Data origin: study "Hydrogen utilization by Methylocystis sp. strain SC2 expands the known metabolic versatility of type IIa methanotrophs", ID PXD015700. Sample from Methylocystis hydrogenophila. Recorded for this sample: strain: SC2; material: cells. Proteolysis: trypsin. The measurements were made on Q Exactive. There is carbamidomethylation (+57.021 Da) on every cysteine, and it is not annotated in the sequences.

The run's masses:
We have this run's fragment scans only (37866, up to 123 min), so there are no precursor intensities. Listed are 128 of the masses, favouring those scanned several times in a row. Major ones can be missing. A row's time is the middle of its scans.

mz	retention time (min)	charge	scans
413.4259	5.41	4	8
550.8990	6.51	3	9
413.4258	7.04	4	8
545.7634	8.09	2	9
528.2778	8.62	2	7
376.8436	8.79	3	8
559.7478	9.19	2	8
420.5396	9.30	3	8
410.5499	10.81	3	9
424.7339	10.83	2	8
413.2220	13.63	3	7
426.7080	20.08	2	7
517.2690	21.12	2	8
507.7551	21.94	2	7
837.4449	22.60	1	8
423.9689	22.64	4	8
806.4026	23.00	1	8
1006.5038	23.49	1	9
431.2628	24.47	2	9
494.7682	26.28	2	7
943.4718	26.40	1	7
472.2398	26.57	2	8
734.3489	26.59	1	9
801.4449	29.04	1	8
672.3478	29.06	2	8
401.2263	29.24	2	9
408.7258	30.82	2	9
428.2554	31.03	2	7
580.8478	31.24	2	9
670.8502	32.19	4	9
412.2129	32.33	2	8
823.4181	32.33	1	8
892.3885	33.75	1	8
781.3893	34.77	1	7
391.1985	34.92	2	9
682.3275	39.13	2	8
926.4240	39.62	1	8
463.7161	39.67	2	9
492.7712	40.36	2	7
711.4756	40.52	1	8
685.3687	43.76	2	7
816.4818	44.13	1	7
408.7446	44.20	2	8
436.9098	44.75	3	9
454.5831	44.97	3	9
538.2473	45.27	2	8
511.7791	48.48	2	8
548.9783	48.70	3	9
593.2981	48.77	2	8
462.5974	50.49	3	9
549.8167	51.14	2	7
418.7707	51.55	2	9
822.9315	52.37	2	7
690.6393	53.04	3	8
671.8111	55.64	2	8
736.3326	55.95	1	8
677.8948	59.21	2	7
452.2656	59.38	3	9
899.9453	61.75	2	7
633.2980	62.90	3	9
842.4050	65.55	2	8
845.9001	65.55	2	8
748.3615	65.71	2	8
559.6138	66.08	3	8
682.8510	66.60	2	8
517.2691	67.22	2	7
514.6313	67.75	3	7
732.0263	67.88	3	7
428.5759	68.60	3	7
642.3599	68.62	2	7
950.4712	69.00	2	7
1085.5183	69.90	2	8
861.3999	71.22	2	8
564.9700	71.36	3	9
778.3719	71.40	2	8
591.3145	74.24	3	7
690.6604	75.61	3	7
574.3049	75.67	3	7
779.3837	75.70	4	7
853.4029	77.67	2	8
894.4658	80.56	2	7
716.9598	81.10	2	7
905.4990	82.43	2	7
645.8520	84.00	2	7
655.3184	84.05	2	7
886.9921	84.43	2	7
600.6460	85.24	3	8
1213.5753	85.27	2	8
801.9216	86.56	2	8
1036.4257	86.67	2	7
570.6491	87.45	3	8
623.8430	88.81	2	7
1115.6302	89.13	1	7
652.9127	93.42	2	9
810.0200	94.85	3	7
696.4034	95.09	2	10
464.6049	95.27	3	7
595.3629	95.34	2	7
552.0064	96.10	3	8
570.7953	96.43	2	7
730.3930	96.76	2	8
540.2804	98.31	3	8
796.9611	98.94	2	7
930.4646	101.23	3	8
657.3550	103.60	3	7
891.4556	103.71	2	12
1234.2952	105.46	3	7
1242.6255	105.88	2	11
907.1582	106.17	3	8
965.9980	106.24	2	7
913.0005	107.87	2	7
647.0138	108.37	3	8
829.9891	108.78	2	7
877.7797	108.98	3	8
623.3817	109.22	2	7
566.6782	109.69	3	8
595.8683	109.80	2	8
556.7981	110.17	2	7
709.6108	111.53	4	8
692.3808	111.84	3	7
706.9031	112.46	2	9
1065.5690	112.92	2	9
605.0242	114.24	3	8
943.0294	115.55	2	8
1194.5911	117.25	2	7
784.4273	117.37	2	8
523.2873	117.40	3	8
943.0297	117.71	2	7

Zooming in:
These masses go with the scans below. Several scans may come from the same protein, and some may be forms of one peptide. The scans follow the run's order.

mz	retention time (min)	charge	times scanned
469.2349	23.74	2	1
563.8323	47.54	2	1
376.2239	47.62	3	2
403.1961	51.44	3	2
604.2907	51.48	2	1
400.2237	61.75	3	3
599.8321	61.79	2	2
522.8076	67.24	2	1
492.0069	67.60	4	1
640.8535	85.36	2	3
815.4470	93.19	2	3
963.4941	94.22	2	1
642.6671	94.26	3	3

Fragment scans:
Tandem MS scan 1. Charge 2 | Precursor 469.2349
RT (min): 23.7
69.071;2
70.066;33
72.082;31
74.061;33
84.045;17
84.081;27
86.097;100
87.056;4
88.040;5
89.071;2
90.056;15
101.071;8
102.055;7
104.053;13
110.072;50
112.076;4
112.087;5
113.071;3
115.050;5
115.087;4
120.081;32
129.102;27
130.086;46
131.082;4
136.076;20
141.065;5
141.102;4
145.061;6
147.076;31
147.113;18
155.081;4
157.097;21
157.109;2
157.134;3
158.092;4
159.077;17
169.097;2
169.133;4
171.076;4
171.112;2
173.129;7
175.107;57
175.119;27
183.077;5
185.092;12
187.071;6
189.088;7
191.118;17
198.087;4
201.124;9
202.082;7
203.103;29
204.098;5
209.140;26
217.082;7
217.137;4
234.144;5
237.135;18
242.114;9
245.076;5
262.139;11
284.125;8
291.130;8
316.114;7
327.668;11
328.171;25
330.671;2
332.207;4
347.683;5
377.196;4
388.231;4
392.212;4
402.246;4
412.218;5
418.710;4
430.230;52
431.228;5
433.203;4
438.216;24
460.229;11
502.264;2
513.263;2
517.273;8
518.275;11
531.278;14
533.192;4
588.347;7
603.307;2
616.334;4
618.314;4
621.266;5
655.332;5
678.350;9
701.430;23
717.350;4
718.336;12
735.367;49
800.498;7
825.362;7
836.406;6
Peak identities:
- 147.113: y(1) +K
- 262.139: y(2) +D
- 430.230: y(4) +PA
- 531.278: y(5) +T
- 678.350: y(6) +F
- 735.367: y(7) +G
- 418.710: y(8)²⁺ +T
- 203.103: b(2) +TT
- 129.102: y(1)-H2O
- 130.086: y(1)-NH3
- 412.218: y(4)-H2O
- 513.263: y(5)-H2O
- 330.671: y(6)-H2O²⁺
- 717.350: y(7)-H2O
- 718.336: y(7)-NH3
- 185.092: b(2)-H2O
- 242.114: b(3)-H2O
- 74.061: a(1)
- 175.107: a(2)
- 460.229: precursor-H2O²⁺
- 284.125: int PAD
- 70.066: P immonium
- 84.081: K-NH3 immonium
- 88.040: D immonium
- 120.081: F immonium
Peptide call: TTGFTPADK
Certainty: 0.99
Also possible: none in contention

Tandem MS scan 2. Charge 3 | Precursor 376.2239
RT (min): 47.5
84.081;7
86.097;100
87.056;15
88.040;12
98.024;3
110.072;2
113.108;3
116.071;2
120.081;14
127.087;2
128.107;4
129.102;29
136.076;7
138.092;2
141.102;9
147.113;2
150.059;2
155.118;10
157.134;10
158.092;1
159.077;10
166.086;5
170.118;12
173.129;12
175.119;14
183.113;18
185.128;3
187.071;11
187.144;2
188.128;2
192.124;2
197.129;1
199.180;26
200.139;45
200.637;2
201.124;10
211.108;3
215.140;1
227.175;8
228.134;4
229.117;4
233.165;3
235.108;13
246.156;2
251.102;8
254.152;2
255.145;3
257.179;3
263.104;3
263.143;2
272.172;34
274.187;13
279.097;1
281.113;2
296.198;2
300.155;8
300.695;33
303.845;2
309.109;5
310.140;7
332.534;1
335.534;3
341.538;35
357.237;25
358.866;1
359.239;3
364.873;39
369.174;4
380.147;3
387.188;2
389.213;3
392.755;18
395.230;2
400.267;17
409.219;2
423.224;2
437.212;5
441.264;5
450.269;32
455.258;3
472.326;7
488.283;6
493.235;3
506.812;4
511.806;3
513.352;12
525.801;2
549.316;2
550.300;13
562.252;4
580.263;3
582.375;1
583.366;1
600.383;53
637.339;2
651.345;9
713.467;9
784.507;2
Peak identities:
- 175.119: y(1) +R
- 272.172: y(2) +P
- 400.267: y(3) +K
- 200.637: y(3)²⁺
- 513.352: y(4) +L
- 257.179: y(4)²⁺
- 600.383: y(5) +S
- 300.695: y(5)²⁺
- 713.467: y(6) +I
- 357.237: y(6)²⁺
- 784.507: y(7) +A
- 392.755: y(7)²⁺
- 450.269: y(8)²⁺ +D
- 506.812: y(9)²⁺ +L
- 228.134: b(2) +NL
- 158.092: y(1)-NH3
- 255.145: y(2)-NH3
- 192.124: y(3)-NH3²⁺
- 582.375: y(5)-H2O
- 441.264: y(8)-H2O²⁺
- 211.108: b(2)-NH3
- 87.056: a(1)
- 200.139: a(2)
- 157.134: int AI-CO
- 159.077: int DA-CO
- 173.129: int IS-CO
- 183.113: int IS-H2O
- 185.128: int AI
- 187.071: int DA
- 201.124: int IS
- 229.117: int LD
- 300.155: int LDA
- 387.188: int DAIS
- 84.081: K-NH3 immonium
- 86.097: L/I immonium
- 88.040: D immonium
Peptide call: NLDAISLKPR
Certainty: 0.99
Also possible: none in contention

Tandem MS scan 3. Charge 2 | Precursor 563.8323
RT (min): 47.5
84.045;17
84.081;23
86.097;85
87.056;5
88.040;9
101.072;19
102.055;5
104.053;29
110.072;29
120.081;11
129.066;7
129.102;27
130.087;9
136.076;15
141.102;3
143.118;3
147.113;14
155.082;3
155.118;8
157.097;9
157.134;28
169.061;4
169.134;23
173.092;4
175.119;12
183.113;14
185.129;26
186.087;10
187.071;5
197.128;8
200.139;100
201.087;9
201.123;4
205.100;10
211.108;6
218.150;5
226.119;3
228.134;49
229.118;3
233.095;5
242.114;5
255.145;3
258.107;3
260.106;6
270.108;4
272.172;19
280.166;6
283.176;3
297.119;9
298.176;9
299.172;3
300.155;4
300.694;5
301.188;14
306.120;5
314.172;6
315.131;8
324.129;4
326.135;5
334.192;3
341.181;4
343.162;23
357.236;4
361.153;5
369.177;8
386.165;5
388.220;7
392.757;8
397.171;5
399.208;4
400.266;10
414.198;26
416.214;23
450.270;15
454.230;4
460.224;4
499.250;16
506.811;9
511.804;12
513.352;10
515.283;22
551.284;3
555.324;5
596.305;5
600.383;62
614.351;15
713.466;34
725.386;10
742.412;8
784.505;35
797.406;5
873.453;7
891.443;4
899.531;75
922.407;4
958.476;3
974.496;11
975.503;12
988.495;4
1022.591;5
Same neutral mass as scan 2, at another charge and at about the same time. The peaks in common include scan 2's y(5), y(5)²⁺, y(6), y(6)²⁺, y(7), y(7)²⁺, y(8)²⁺ and y(9)²⁺.
Peak identities:
- 175.119: y(1) +R
- 272.172: y(2) +P
- 400.266: y(3) +K
- 513.352: y(4) +L
- 600.383: y(5) +S
- 300.694: y(5)²⁺
- 713.466: y(6) +I
- 357.236: y(6)²⁺
- 784.505: y(7) +A
- 392.757: y(7)²⁺
- 899.531: y(8) +D
- 450.270: y(8)²⁺
- 506.811: y(9)²⁺ +L
- 228.134: b(2) +NL
- 343.162: b(3) +D
- 414.198: b(4) +A
- 255.145: y(2)-NH3
- 211.108: b(2)-NH3
- 326.135: b(3)-NH3
- 397.171: b(4)-NH3
- 596.305: b(6)-H2O
- 87.056: a(1)
- 200.139: a(2)
- 555.324: precursor-NH3²⁺
- 157.134: int AI-CO
- 183.113: int IS-H2O
- 185.129: int AI
- 187.071: int DA
- 201.123: int IS
- 229.118: int LD
- 300.155: int LDA
- 84.081: K-NH3 immonium
- 86.097: L/I immonium
- 88.040: D immonium
Peptide call: NLDAISLKPR
Certainty: 0.99
Also possible: none in contention

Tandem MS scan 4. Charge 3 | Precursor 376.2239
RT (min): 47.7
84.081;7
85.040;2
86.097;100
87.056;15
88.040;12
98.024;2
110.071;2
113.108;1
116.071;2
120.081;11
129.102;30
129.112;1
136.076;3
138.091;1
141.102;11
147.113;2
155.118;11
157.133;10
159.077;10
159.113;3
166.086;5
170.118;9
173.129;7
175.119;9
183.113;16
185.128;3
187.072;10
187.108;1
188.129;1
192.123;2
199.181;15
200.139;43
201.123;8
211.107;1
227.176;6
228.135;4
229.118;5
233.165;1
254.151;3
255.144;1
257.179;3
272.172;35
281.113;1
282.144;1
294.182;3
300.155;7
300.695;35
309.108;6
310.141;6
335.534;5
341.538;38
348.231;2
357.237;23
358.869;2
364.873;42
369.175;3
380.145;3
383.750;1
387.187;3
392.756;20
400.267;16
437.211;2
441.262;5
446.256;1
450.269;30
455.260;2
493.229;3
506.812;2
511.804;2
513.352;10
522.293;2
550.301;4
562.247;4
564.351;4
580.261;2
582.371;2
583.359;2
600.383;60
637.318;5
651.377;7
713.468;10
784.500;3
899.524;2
The same precursor as scan 2 and at about the same time. Shared peaks include scan 2's y(5), y(5)²⁺, y(6), y(6)²⁺, y(7), y(7)²⁺, y(8)²⁺ and y(9)²⁺.
Peak identities:
- 175.119: y(1) +R
- 272.172: y(2) +P
- 400.267: y(3) +K
- 513.352: y(4) +L
- 257.179: y(4)²⁺
- 600.383: y(5) +S
- 300.695: y(5)²⁺
- 713.468: y(6) +I
- 357.237: y(6)²⁺
- 784.500: y(7) +A
- 392.756: y(7)²⁺
- 899.524: y(8) +D
- 450.269: y(8)²⁺
- 506.812: y(9)²⁺ +L
- 228.135: b(2) +NL
- 255.144: y(2)-NH3
- 192.123: y(3)-NH3²⁺
- 582.371: y(5)-H2O
- 583.359: y(5)-NH3
- 348.231: y(6)-H2O²⁺
- 383.750: y(7)-H2O²⁺
- 441.262: y(8)-H2O²⁺
- 211.107: b(2)-NH3
- 87.056: a(1)
- 200.139: a(2)
- 157.133: int AI-CO
- 159.077: int DA-CO
- 173.129: int IS-CO
- 183.113: int IS-H2O
- 185.128: int AI
- 187.072: int DA
- 201.123: int IS
- 229.118: int LD
- 300.155: int LDA
- 387.187: int DAIS
- 84.081: K-NH3 immonium
- 86.097: L/I immonium
- 88.040: D immonium
- 129.112: R immonium
Peptide call: NLDAISLKPR
Certainty: 0.99
Also possible: none in contention

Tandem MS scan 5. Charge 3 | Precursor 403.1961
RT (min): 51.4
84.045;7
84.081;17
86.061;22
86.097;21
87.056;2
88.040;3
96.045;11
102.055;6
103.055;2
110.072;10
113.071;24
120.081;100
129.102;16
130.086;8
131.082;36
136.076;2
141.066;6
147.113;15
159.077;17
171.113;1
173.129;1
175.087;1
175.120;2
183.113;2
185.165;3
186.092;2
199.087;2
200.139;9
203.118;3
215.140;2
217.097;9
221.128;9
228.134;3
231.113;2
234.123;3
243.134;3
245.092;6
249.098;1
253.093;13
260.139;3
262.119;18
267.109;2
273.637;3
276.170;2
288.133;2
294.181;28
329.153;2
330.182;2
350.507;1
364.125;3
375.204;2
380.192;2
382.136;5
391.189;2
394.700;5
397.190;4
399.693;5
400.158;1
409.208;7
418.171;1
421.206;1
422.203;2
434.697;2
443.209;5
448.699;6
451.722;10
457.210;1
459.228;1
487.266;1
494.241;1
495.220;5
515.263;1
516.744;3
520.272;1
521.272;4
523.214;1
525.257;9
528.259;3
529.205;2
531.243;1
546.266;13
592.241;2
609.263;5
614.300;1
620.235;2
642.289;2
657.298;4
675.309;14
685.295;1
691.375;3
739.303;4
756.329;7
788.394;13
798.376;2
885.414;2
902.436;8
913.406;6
Peak identities:
- 147.113: y(1) +K
- 294.181: y(2) +F
- 409.208: y(3) +D
- 546.266: y(4) +H
- 273.637: y(4)²⁺
- 675.309: y(5) +E
- 788.394: y(6) +L
- 394.700: y(6)²⁺
- 902.436: y(7) +N
- 451.722: y(7)²⁺
- 525.257: y(8)²⁺ +F
- 350.507: y(8)³⁺
- 159.077: b(2) +GT
- 531.243: b(9)²⁺
- 129.102: y(1)-H2O
- 130.086: y(1)-NH3
- 276.170: y(2)-H2O
- 528.259: y(4)-H2O
- 657.298: y(5)-H2O
- 329.153: y(5)-H2O²⁺
- 885.414: y(7)-NH3
- 443.209: y(7)-NH3²⁺
- 516.744: y(8)-NH3²⁺
- 141.066: b(2)-H2O
- 288.133: b(3)-H2O
- 515.263: b(5)-H2O
- 391.189: b(7)-H2O²⁺
- 448.699: b(8)-H2O²⁺
- 131.082: a(2)
- 397.190: precursor-H2O³⁺
- 200.139: int NL-CO
- 215.140: int LE-CO
- 228.134: int NL
- 234.123: int FN-CO
- 243.134: int LE
- 249.098: int EH-H2O
- 253.093: int HD
- 262.119: int FN
- 267.109: int EH
- 364.125: int EHD-H2O
- 375.204: int FNL
- 380.192: int LEH
- 382.136: int EHD
- 495.220: int LEHD
- 529.205: int EHDF
- 84.045: E-H2O immonium
- 84.081: K-NH3 immonium
- 86.097: L/I immonium
- 87.056: N immonium
- 88.040: D immonium
- 102.055: E immonium
- 110.072: H immonium
- 120.081: F immonium
Peptide call: GTFNLEHDFK
Certainty: 0.99
Also possible: none in contention

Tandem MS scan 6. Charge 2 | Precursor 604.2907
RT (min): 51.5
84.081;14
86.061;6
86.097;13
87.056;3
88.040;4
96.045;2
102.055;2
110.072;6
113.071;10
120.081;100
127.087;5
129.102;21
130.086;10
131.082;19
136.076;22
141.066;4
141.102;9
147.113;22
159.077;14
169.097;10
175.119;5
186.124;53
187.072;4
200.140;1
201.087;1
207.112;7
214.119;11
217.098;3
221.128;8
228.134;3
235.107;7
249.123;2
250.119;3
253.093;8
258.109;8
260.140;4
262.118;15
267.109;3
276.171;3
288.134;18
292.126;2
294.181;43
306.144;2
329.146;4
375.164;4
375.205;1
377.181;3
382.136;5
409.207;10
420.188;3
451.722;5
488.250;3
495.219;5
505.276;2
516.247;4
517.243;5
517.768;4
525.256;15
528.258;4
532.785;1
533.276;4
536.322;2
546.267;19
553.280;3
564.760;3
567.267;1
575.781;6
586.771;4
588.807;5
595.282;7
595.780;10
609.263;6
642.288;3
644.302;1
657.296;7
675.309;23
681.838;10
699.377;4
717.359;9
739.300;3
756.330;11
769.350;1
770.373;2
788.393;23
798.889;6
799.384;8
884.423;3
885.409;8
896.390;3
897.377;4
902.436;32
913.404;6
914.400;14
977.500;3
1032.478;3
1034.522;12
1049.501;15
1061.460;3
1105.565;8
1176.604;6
Same neutral mass as scan 5, in a different charge state and at about the same time. Shared peaks include that scan's y(2), y(3), y(4), y(5), y(6), y(7), y(7)²⁺ and y(8)²⁺.
Peak identities:
- 147.113: y(1) +K
- 294.181: y(2) +F
- 409.207: y(3) +D
- 546.267: y(4) +H
- 675.309: y(5) +E
- 788.393: y(6) +L
- 902.436: y(7) +N
- 451.722: y(7)²⁺
- 1049.501: y(8) +F
- 525.256: y(8)²⁺
- 575.781: y(9)²⁺ +T
- 159.077: b(2) +GT
- 306.144: b(3) +F
- 420.188: b(4) +N
- 533.276: b(5) +L
- 914.400: b(8) +EHD
- 1061.460: b(9) +F
- 129.102: y(1)-H2O
- 130.086: y(1)-NH3
- 276.171: y(2)-H2O
- 528.258: y(4)-H2O
- 657.296: y(5)-H2O
- 884.423: y(7)-H2O
- 885.409: y(7)-NH3
- 1032.478: y(8)-NH3
- 567.267: y(9)-NH3²⁺
- 141.066: b(2)-H2O
- 288.134: b(3)-H2O
- 516.247: b(5)-NH3
- 644.302: b(6)-H2O
- 896.390: b(8)-H2O
- 897.377: b(8)-NH3
- 131.082: a(2)
- 505.276: a(5)
- 595.282: precursor-H2O²⁺
- 595.780: precursor-NH3²⁺
- 200.140: int NL-CO
- 221.128: int TF-CO
- 228.134: int NL
- 249.123: int TF
- 253.093: int HD
- 262.118: int FN
- 267.109: int EH
- 375.205: int FNL
- 382.136: int EHD
- 495.219: int LEHD
- 84.081: K-NH3 immonium
- 86.097: L/I immonium
- 87.056: N immonium
- 88.040: D immonium
- 102.055: E immonium
- 110.072: H immonium
- 120.081: F immonium
Peptide call: GTFNLEHDFK
Certainty: 0.99
Also possible: none in contention

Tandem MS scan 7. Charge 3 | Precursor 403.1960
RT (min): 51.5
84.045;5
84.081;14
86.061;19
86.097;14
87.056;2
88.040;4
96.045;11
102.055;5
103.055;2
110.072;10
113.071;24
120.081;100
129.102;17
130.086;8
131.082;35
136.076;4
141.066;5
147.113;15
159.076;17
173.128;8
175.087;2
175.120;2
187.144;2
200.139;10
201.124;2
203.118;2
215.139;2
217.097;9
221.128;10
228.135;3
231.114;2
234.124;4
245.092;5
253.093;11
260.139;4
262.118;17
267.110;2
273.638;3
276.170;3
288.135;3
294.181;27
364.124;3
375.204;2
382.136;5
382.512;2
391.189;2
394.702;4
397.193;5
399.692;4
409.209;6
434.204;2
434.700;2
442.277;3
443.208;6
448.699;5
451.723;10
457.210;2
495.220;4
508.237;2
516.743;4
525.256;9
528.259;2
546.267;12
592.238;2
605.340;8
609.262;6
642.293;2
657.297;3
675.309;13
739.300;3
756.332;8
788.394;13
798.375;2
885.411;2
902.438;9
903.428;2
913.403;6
Same precursor as scan 5 and at about the same time. Shared peaks include scan 5's y(4), y(4)²⁺, y(5), y(6), y(6)²⁺, y(7), y(7)²⁺ and y(8)²⁺.
Peak identities:
- 147.113: y(1) +K
- 294.181: y(2) +F
- 409.209: y(3) +D
- 546.267: y(4) +H
- 273.638: y(4)²⁺
- 675.309: y(5) +E
- 788.394: y(6) +L
- 394.702: y(6)²⁺
- 902.438: y(7) +N
- 451.723: y(7)²⁺
- 525.256: y(8)²⁺ +F
- 159.076: b(2) +GT
- 129.102: y(1)-H2O
- 130.086: y(1)-NH3
- 276.170: y(2)-H2O
- 528.259: y(4)-H2O
- 657.297: y(5)-H2O
- 885.411: y(7)-NH3
- 443.208: y(7)-NH3²⁺
- 516.743: y(8)-NH3²⁺
- 141.066: b(2)-H2O
- 288.135: b(3)-H2O
- 391.189: b(7)-H2O²⁺
- 448.699: b(8)-H2O²⁺
- 131.082: a(2)
- 397.193: precursor-H2O³⁺
- 200.139: int NL-CO
- 228.135: int NL
- 234.124: int FN-CO
- 253.093: int HD
- 262.118: int FN
- 267.110: int EH
- 364.124: int EHD-H2O
- 375.204: int FNL
- 382.136: int EHD
- 495.220: int LEHD
- 84.045: E-H2O immonium
- 84.081: K-NH3 immonium
- 86.097: L/I immonium
- 87.056: N immonium
- 88.040: D immonium
- 102.055: E immonium
- 110.072: H immonium
- 120.081: F immonium
Peptide call: GTFNLEHDFK
Certainty: 0.99
Also possible: none in contention

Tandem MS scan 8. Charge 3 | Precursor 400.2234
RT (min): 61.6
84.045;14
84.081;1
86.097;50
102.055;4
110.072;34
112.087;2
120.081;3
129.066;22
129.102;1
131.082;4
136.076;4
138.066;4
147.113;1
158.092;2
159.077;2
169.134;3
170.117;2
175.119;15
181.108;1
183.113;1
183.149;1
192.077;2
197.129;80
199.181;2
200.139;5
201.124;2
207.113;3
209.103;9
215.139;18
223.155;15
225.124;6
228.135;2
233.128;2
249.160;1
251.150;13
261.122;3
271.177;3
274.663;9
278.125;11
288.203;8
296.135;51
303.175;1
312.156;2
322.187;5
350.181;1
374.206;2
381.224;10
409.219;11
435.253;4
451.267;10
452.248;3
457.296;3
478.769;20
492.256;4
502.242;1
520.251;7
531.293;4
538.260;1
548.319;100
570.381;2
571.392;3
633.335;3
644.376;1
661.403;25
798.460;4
Peak identities:
- 175.119: y(1) +R
- 288.203: y(2) +L
- 451.267: y(3) +Y
- 548.319: y(4) +P
- 274.663: y(4)²⁺
- 661.403: y(5) +I
- 798.460: y(6) +H
- 435.253: y(7)²⁺ +A
- 478.769: y(8)²⁺ +S
- 538.260: b(5)
- 158.092: y(1)-NH3
- 271.177: y(2)-NH3
- 531.293: y(4)-NH3
- 644.376: y(5)-NH3
- 225.124: b(2)-H2O
- 312.156: b(3)-H2O
- 520.251: b(5)-H2O
- 633.335: b(6)-H2O
- 102.055: a(1)
- 215.139: a(2)
- 131.082: int SA-CO
- 159.077: int SA
- 181.108: int AH-CO
- 183.113: int IS-H2O
- 201.124: int IS
- 209.103: int AH
- 223.155: int HI-CO
- 233.128: int PY-CO
- 251.150: int HI
- 261.122: int PY
- 278.125: int SAH-H2O
- 296.135: int SAH
- 322.187: int AHI
- 374.206: int IPY
- 409.219: int ISAH
- 84.045: E-H2O immonium
- 86.097: L/I immonium
- 110.072: H immonium
- 112.087: R-NH3 immonium
- 136.076: Y immonium
Peptide call: EISAHIPYLR
Certainty: 0.99
Also possible: none in contention

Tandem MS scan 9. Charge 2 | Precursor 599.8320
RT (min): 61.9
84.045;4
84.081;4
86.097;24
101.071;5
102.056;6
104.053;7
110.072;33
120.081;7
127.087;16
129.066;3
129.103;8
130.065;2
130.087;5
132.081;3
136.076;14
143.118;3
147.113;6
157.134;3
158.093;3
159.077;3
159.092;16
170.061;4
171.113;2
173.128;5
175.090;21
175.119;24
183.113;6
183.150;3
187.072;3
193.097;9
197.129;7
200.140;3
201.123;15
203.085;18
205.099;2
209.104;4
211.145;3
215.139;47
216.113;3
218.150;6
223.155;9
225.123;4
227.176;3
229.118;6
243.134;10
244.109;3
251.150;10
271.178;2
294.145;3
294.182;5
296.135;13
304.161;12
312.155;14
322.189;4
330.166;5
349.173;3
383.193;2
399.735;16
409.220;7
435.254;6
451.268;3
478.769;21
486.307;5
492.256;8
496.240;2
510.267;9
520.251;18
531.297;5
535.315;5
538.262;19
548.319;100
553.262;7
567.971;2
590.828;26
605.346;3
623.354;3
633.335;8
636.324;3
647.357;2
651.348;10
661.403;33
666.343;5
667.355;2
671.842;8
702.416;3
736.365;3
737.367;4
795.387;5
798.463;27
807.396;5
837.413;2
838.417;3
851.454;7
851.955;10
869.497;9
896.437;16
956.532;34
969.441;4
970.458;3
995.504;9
The same neutral mass as scan 8, at another charge and at about the same time. Shared peaks include that scan's b(5), y(1), y(3), y(4), y(5), y(6), y(7)²⁺ and y(8)²⁺.
Peak identities:
- 175.119: y(1) +R
- 451.268: y(3) +YL
- 548.319: y(4) +P
- 661.403: y(5) +I
- 798.463: y(6) +H
- 399.735: y(6)²⁺
- 869.497: y(7) +A
- 435.254: y(7)²⁺
- 956.532: y(8) +S
- 478.769: y(8)²⁺
- 535.315: y(9)²⁺ +I
- 243.134: b(2) +EI
- 330.166: b(3) +S
- 538.262: b(5) +AH
- 651.348: b(6) +I
- 158.093: y(1)-NH3
- 271.178: y(2)-NH3
- 531.297: y(4)-NH3
- 225.123: b(2)-H2O
- 312.155: b(3)-H2O
- 383.193: b(4)-H2O
- 520.251: b(5)-H2O
- 633.335: b(6)-H2O
- 102.056: a(1)
- 215.139: a(2)
- 510.267: a(5)
- 623.354: a(6)
- 590.828: precursor-H2O²⁺
- 159.077: int SA
- 173.128: int IS-CO
- 183.113: int IS-H2O
- 183.150: int IP-CO
- 201.123: int IS
- 209.104: int AH
- 211.145: int IP
- 223.155: int HI-CO
- 251.150: int HI
- 296.135: int SAH
- 322.189: int AHI
- 409.220: int ISAH
- 84.045: E-H2O immonium
- 86.097: L/I immonium
- 110.072: H immonium
- 136.076: Y immonium
Peptide call: EISAHIPYLR
Certainty: 0.99
Also possible: none in contention

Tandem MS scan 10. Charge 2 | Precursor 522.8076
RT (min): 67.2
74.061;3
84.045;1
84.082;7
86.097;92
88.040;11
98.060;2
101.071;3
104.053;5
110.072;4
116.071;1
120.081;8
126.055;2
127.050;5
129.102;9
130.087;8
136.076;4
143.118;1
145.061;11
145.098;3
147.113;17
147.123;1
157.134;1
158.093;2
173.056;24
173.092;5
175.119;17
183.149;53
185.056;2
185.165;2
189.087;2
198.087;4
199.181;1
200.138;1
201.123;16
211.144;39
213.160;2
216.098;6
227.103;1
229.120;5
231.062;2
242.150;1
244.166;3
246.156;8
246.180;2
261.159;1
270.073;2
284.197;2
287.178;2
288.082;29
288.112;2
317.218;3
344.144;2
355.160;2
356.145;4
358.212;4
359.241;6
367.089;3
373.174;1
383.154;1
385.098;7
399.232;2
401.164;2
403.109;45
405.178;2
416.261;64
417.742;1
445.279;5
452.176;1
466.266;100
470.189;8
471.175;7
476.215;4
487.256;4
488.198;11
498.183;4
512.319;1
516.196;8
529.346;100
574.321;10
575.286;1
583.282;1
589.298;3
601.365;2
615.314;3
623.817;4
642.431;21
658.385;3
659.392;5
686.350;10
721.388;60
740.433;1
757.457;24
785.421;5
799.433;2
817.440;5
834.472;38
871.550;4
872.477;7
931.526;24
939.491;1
Peak identities:
- 147.113: y(1) +K
- 246.180: y(2) +V
- 317.218: y(3) +A
- 445.279: y(4) +Q
- 574.321: y(5) +E
- 721.388: y(6) +F
- 834.472: y(7) +L
- 417.742: y(7)²⁺
- 931.526: y(8) +P
- 466.266: y(8)²⁺
- 211.144: b(2) +IP
- 799.433: b(7)
- 129.102: y(1)-H2O
- 130.087: y(1)-NH3
- 817.440: y(7)-NH3
- 183.149: a(2)
- 261.159: int LF
- 358.212: int PLF
- 405.178: int FEQ
- 476.215: int FEQA
- 487.256: int PLFE
- 615.314: int PLFEQ
- 686.350: int PLFEQA
- 84.045: E-H2O immonium
- 84.082: K-NH3 immonium
- 86.097: L/I immonium
- 101.071: Q immonium
- 120.081: F immonium
Peptide call: IPLFEQAVK
Certainty: 0.99
Also possible: none in contention
Apparently also in the isolation window: TAIVEGLALR, charge 2, m/z 521.82; its peaks: b(2) 173.092, y(1) 175.119, y(3) 359.241, y(5) 529.346, y(6) 658.385, y(7) 757.457

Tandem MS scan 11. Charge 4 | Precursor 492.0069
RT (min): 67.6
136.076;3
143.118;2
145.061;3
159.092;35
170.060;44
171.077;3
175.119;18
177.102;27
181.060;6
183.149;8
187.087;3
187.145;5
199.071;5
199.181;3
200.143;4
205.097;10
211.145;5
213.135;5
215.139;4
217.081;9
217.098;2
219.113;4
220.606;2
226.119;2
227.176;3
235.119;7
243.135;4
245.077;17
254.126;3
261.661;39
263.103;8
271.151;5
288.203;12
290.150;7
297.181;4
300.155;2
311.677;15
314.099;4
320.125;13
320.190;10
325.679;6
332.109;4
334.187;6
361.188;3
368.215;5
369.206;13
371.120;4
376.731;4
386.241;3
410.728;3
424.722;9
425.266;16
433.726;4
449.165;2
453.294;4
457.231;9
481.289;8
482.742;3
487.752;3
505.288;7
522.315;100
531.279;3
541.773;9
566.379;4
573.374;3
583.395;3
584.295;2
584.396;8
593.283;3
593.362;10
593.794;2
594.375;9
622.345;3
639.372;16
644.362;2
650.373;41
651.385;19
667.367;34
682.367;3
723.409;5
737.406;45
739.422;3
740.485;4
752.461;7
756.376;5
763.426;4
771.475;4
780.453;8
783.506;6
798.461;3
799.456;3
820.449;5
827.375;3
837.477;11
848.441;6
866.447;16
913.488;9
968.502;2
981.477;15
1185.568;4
Peak identities:
- 175.119: y(1) +R
- 288.203: y(2) +L
- 425.266: y(3) +H
- 213.135: y(3)²⁺
- 522.315: y(4) +P
- 261.661: y(4)²⁺
- 297.181: y(5)²⁺ +A
- 650.373: y(6) +G
- 737.406: y(7) +S
- 369.206: y(7)²⁺
- 866.447: y(8) +E
- 433.726: y(8)²⁺
- 981.477: y(9) +D
- 1185.568: y(11) +GF
- 593.283: y(11)²⁺
- 457.231: b(3) +WNR
- 667.367: b(5) +PL
- 334.187: b(5)²⁺
- 780.453: b(6) +I
- 837.477: b(7) +G
- 505.288: y(4)-NH3
- 848.441: y(8)-H2O
- 424.722: y(8)-H2O²⁺
- 220.606: b(3)-NH3²⁺
- 763.426: b(6)-NH3
- 820.449: b(7)-NH3
- 410.728: b(7)-NH3²⁺
- 541.773: b(9)-NH3²⁺
- 639.372: a(5)
- 752.461: a(6)
- 487.752: precursor-NH3⁴⁺
- 145.061: int SG
- 177.102: int GF-CO
- 183.149: int PL-CO
- 199.071: int ES-H2O
- 199.181: int LI-CO
- 205.097: int GF
- 211.145: int PL
- 217.081: int ES
- 226.119: int GAP
- 227.176: int LI
- 235.119: int PH
- 245.077: int DE
- 263.103: int FD
- 271.151: int NR
- 314.099: int DES-H2O
- 320.125: int GFD
- 332.109: int DES
- 449.165: int GFDE
- 481.289: int NRPL
- 159.092: W immonium
Peptide call: WNRPLIGFDESGAPHLR
Certainty: 0.99
Also possible: none in contention

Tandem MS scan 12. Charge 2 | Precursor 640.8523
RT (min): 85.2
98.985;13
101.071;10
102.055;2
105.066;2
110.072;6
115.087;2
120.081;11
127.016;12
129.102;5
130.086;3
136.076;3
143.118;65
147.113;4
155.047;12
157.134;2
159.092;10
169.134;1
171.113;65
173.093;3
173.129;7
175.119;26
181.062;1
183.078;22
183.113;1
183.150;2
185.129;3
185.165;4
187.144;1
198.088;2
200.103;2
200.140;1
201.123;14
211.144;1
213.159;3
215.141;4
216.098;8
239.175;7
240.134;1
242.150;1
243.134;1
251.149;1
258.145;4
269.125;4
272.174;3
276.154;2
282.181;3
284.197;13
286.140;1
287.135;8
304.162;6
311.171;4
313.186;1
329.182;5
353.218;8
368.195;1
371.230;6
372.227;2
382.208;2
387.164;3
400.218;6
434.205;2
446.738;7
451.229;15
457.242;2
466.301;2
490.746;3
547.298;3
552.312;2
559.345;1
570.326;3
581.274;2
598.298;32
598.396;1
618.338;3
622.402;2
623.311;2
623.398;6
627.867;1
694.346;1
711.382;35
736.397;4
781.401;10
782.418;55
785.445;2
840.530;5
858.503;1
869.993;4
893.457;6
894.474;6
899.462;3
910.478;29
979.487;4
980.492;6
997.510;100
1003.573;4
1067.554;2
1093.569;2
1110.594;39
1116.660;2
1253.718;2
Peak identities:
- 175.119: y(1) +R
- 304.162: y(2) +E
- 451.229: y(3) +F
- 598.298: y(4) +F
- 711.382: y(5) +L
- 782.418: y(6) +A
- 910.478: y(7) +Q
- 997.510: y(8) +S
- 1110.594: y(9) +I
- 171.113: b(2) +AV
- 284.197: b(3) +I
- 371.230: b(4) +S
- 570.326: b(6) +QA
- 287.135: y(2)-NH3
- 434.205: y(3)-NH3
- 581.274: y(4)-NH3
- 893.457: y(7)-NH3
- 446.738: y(7)-H2O²⁺
- 980.492: y(8)-NH3
- 490.746: y(8)-NH3²⁺
- 1093.569: y(9)-NH3
- 353.218: b(4)-H2O
- 552.312: b(6)-H2O
- 143.118: a(2)
- 157.134: int AL-CO
- 173.129: int IS-CO
- 183.113: int IS-H2O
- 185.129: int AL
- 185.165: int VI-CO
- 198.088: int SQ-H2O
- 200.103: int QA
- 201.123: int IS
- 213.159: int VI
- 216.098: int SQ
- 311.171: int ISQ-H2O
- 313.186: int QAL
- 329.182: int ISQ
- 400.218: int ISQA
- 101.071: Q immonium
- 102.055: E immonium
- 120.081: F immonium
Peptide call: AVISQALFFER
Certainty: 0.99
Also possible: none in contention

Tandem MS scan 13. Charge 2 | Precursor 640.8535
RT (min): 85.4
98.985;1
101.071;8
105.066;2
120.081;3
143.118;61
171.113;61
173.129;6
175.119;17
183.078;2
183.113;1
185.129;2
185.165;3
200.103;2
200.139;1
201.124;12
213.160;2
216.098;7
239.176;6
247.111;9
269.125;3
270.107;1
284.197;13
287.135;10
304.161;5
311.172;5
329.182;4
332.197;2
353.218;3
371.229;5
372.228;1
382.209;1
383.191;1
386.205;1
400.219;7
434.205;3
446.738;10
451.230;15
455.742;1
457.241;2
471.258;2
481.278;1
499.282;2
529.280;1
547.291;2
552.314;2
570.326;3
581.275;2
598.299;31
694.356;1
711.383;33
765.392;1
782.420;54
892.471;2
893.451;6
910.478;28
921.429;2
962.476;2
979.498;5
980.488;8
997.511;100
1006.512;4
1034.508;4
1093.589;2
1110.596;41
The same precursor as scan 12 and at about the same time. Shared peaks include that scan's y(2), y(3), y(4), y(5), y(6), y(7), y(8) and y(9).
Peak identities:
- 175.119: y(1) +R
- 304.161: y(2) +E
- 451.230: y(3) +F
- 598.299: y(4) +F
- 711.383: y(5) +L
- 782.420: y(6) +A
- 910.478: y(7) +Q
- 455.742: y(7)²⁺
- 997.511: y(8) +S
- 1110.596: y(9) +I
- 171.113: b(2) +AV
- 284.197: b(3) +I
- 371.229: b(4) +S
- 499.282: b(5) +Q
- 570.326: b(6) +A
- 287.135: y(2)-NH3
- 434.205: y(3)-NH3
- 581.275: y(4)-NH3
- 694.356: y(5)-NH3
- 765.392: y(6)-NH3
- 892.471: y(7)-H2O
- 893.451: y(7)-NH3
- 446.738: y(7)-H2O²⁺
- 979.498: y(8)-H2O
- 980.488: y(8)-NH3
- 547.291: y(9)-NH3²⁺
- 353.218: b(4)-H2O
- 481.278: b(5)-H2O
- 552.314: b(6)-H2O
- 143.118: a(2)
- 173.129: int IS-CO
- 183.113: int IS-H2O
- 185.129: int AL
- 185.165: int VI-CO
- 200.103: int QA
- 201.124: int IS
- 213.160: int VI
- 216.098: int SQ
- 311.172: int ISQ-H2O
- 329.182: int ISQ
- 332.197: int ALF
- 400.219: int ISQA
- 101.071: Q immonium
- 120.081: F immonium
Peptide call: AVISQALFFER
Certainty: 0.99
Also possible: none in contention

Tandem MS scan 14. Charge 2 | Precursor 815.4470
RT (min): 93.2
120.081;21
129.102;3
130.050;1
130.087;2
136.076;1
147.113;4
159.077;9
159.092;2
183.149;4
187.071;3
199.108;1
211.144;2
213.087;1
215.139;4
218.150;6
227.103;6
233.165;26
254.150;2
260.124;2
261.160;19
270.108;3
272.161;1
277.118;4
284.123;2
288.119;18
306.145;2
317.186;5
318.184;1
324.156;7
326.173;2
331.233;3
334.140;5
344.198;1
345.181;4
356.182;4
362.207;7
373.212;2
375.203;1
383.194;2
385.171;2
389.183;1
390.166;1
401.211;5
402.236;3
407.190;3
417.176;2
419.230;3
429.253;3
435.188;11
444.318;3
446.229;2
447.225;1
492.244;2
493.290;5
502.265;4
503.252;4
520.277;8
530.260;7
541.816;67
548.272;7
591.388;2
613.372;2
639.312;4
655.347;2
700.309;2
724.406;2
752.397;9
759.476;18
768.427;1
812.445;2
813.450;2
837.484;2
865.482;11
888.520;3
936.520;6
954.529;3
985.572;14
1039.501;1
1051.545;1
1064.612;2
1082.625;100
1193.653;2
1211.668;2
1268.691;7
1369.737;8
Peak identities:
- 147.113: y(1) +K
- 218.150: y(2) +A
- 331.233: y(3) +I
- 444.318: y(4) +L
- 591.388: y(5) +F
- 759.476: y(7) +PA
- 888.520: y(8) +E
- 985.572: y(9) +P
- 493.290: y(9)²⁺
- 1082.625: y(10) +P
- 541.816: y(10)²⁺
- 1211.668: y(11) +E
- 1268.691: y(12) +G
- 1369.737: y(13) +T
- 261.160: b(2) +FL
- 362.207: b(3) +T
- 419.230: b(4) +G
- 548.272: b(5) +E
- 1039.501: b(10)
- 129.102: y(1)-H2O
- 130.087: y(1)-NH3
- 1064.612: y(10)-H2O
- 1193.653: y(11)-H2O
- 344.198: b(3)-H2O
- 530.260: b(5)-H2O
- 233.165: a(2)
- 520.277: a(5)
- 159.077: int TG
- 187.071: int GE
- 199.108: int EP-CO
- 215.139: int LT
- 227.103: int EP
- 254.150: int LTG-H2O
- 270.108: int TGE-H2O
- 272.161: int LTG
- 284.123: int GEP
- 288.119: int TGE
- 306.145: int EPP-H2O
- 324.156: int EPP
- 385.171: int TGEP
- 429.253: int PAFL
- 492.244: int PPEPA
- 613.372: int PAFLIA
- 639.312: int PPEPAF
- 655.347: int PEPAFL
- 120.081: F immonium
Peptide call: FLTGEPPEPAFLIAK
Certainty: 0.99
Also possible: none in contention

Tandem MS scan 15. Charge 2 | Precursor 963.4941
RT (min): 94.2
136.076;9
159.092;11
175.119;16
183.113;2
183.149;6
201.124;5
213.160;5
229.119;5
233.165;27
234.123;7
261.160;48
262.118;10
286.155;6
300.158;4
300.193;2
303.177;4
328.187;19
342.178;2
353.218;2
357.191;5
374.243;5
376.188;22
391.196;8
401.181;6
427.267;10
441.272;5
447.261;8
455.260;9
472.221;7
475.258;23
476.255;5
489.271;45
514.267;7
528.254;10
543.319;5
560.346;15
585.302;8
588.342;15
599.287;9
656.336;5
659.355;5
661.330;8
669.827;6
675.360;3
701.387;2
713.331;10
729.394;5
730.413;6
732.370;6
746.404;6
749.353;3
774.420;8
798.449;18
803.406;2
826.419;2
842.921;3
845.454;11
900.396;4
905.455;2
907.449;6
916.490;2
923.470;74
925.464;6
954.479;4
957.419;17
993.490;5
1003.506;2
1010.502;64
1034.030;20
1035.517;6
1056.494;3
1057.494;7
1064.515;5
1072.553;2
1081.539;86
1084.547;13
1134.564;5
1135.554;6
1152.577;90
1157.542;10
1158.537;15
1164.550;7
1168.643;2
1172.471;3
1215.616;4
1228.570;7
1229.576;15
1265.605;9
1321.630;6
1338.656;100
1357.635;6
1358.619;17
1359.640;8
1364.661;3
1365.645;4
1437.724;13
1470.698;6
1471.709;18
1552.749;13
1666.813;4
Peak identities:
- 175.119: y(1) +R
- 391.196: y(3) +TD
- 528.254: y(4) +H
- 599.287: y(5) +A
- 713.331: y(6) +N
- 826.419: y(7) +I
- 923.470: y(8) +P
- 1010.502: y(9) +S
- 1081.539: y(10) +A
- 1152.577: y(11) +A
- 1338.656: y(12) +W
- 669.827: y(12)²⁺
- 1437.724: y(13) +V
- 1552.749: y(14) +D
- 261.160: b(2) +LF
- 374.243: b(3) +L
- 489.271: b(4) +D
- 588.342: b(5) +V
- 774.420: b(6) +W
- 845.454: b(7) +A
- 916.490: b(8) +A
- 905.455: y(8)-H2O
- 1064.515: y(10)-NH3
- 1134.564: y(11)-H2O
- 1135.554: y(11)-NH3
- 1321.630: y(12)-NH3
- 233.165: a(2)
- 560.346: a(5)
- 201.124: int LD-CO
- 229.119: int LD
- 286.155: int VW
- 328.187: int LDV
- 357.191: int VWA
- 376.188: int FLD
- 401.181: int DVW
- 472.221: int DVWA
- 475.258: int FLDV
- 514.267: int LDVW
- 159.092: W immonium
Peptide call: LFLDVWAASPINAHTDR
Certainty: 0.99
Also possible: none in contention

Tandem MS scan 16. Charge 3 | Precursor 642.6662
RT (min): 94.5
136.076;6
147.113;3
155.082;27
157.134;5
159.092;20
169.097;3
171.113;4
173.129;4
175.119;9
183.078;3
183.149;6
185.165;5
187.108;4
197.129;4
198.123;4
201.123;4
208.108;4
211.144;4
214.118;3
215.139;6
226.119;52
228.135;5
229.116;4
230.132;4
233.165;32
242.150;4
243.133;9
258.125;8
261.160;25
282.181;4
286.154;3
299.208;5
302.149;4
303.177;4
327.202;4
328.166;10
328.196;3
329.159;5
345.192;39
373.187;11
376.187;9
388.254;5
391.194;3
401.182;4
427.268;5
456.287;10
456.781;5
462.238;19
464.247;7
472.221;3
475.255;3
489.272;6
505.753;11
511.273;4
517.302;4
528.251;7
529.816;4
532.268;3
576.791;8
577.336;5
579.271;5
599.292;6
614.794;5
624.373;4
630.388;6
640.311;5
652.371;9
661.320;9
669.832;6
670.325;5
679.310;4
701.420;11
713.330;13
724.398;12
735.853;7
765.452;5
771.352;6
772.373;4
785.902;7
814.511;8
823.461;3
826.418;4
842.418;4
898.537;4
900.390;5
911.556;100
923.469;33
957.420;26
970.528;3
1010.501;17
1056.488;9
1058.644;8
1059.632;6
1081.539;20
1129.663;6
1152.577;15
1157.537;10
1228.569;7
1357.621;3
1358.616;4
The same neutral mass as scan 15, at another charge and at about the same time. Shared peaks include that scan's y(5), y(6), y(7), y(8), y(9), y(10), y(11) and y(12)²⁺.
Peak identities:
- 175.119: y(1) +R
- 391.194: y(3) +TD
- 528.251: y(4) +H
- 599.292: y(5) +A
- 713.330: y(6) +N
- 826.418: y(7) +I
- 923.469: y(8) +P
- 462.238: y(8)²⁺
- 1010.501: y(9) +S
- 505.753: y(9)²⁺
- 1081.539: y(10) +A
- 1152.577: y(11) +A
- 576.791: y(11)²⁺
- 669.832: y(12)²⁺ +W
- 261.160: b(2) +LF
- 489.272: b(4) +LD
- 373.187: y(3)-H2O
- 532.268: y(10)-H2O²⁺
- 661.320: y(12)-NH3²⁺
- 233.165: a(2)
- 329.159: int WAA
- 376.187: int FLD
- 401.182: int DVW
- 472.221: int DVWA
- 475.255: int FLDV
- 159.092: W immonium
Peptide call: LFLDVWAASPINAHTDR
Certainty: 0.99
Also possible: none in contention

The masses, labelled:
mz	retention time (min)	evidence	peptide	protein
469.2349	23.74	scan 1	TTGFTPADK	Glutamate--cysteine ligase (A0ABX6EKU8)
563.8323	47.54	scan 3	NLDAISLKPR	Response regulator (A0ABX6EHM1)
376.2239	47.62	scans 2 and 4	NLDAISLKPR	Response regulator (A0ABX6EHM1)
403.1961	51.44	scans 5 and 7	GTFNLEHDFK	Uncharacterized protein (A0A3G8M6F2)
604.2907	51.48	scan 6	GTFNLEHDFK	Uncharacterized protein (A0A3G8M6F2)
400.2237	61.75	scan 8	EISAHIPYLR	Response regulator (A0ABX6EHM1)
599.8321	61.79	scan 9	EISAHIPYLR	Response regulator (A0ABX6EHM1)
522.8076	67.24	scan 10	IPLFEQAVK	Glutamate--cysteine ligase (A0ABX6EKU8)
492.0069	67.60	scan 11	WNRPLIGFDESGAPHLR	Glutamate--cysteine ligase (A0ABX6EKU8)
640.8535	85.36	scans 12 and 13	AVISQALFFER	Response regulator (A0ABX6EHM1)
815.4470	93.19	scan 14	FLTGEPPEPAFLIAK	Response regulator (A0ABX6EHM1)
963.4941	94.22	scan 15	LFLDVWAASPINAHTDR	Response regulator (A0ABX6EHM1)
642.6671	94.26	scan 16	LFLDVWAASPINAHTDR	Response regulator (A0ABX6EHM1)

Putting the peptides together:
- Scans 1, 10 and 11: 3 peptides of Glutamate--cysteine ligase (F7D13_15900, A0ABX6EKU8, Methylocystis rosea). These scans cover residues 7-15, 237-245 and 302-318 of its 466 residues.
- Scans 2, 3, 4, 8, 9, 12, 13, 14, 15 and 16: 5 peptides of Response regulator (F7D13_09570, A0ABX6EHM1, Methylocystis rosea). These scans cover residues 6-15, 59-75, 86-95, 224-238 and 247-257 of its 271 residues.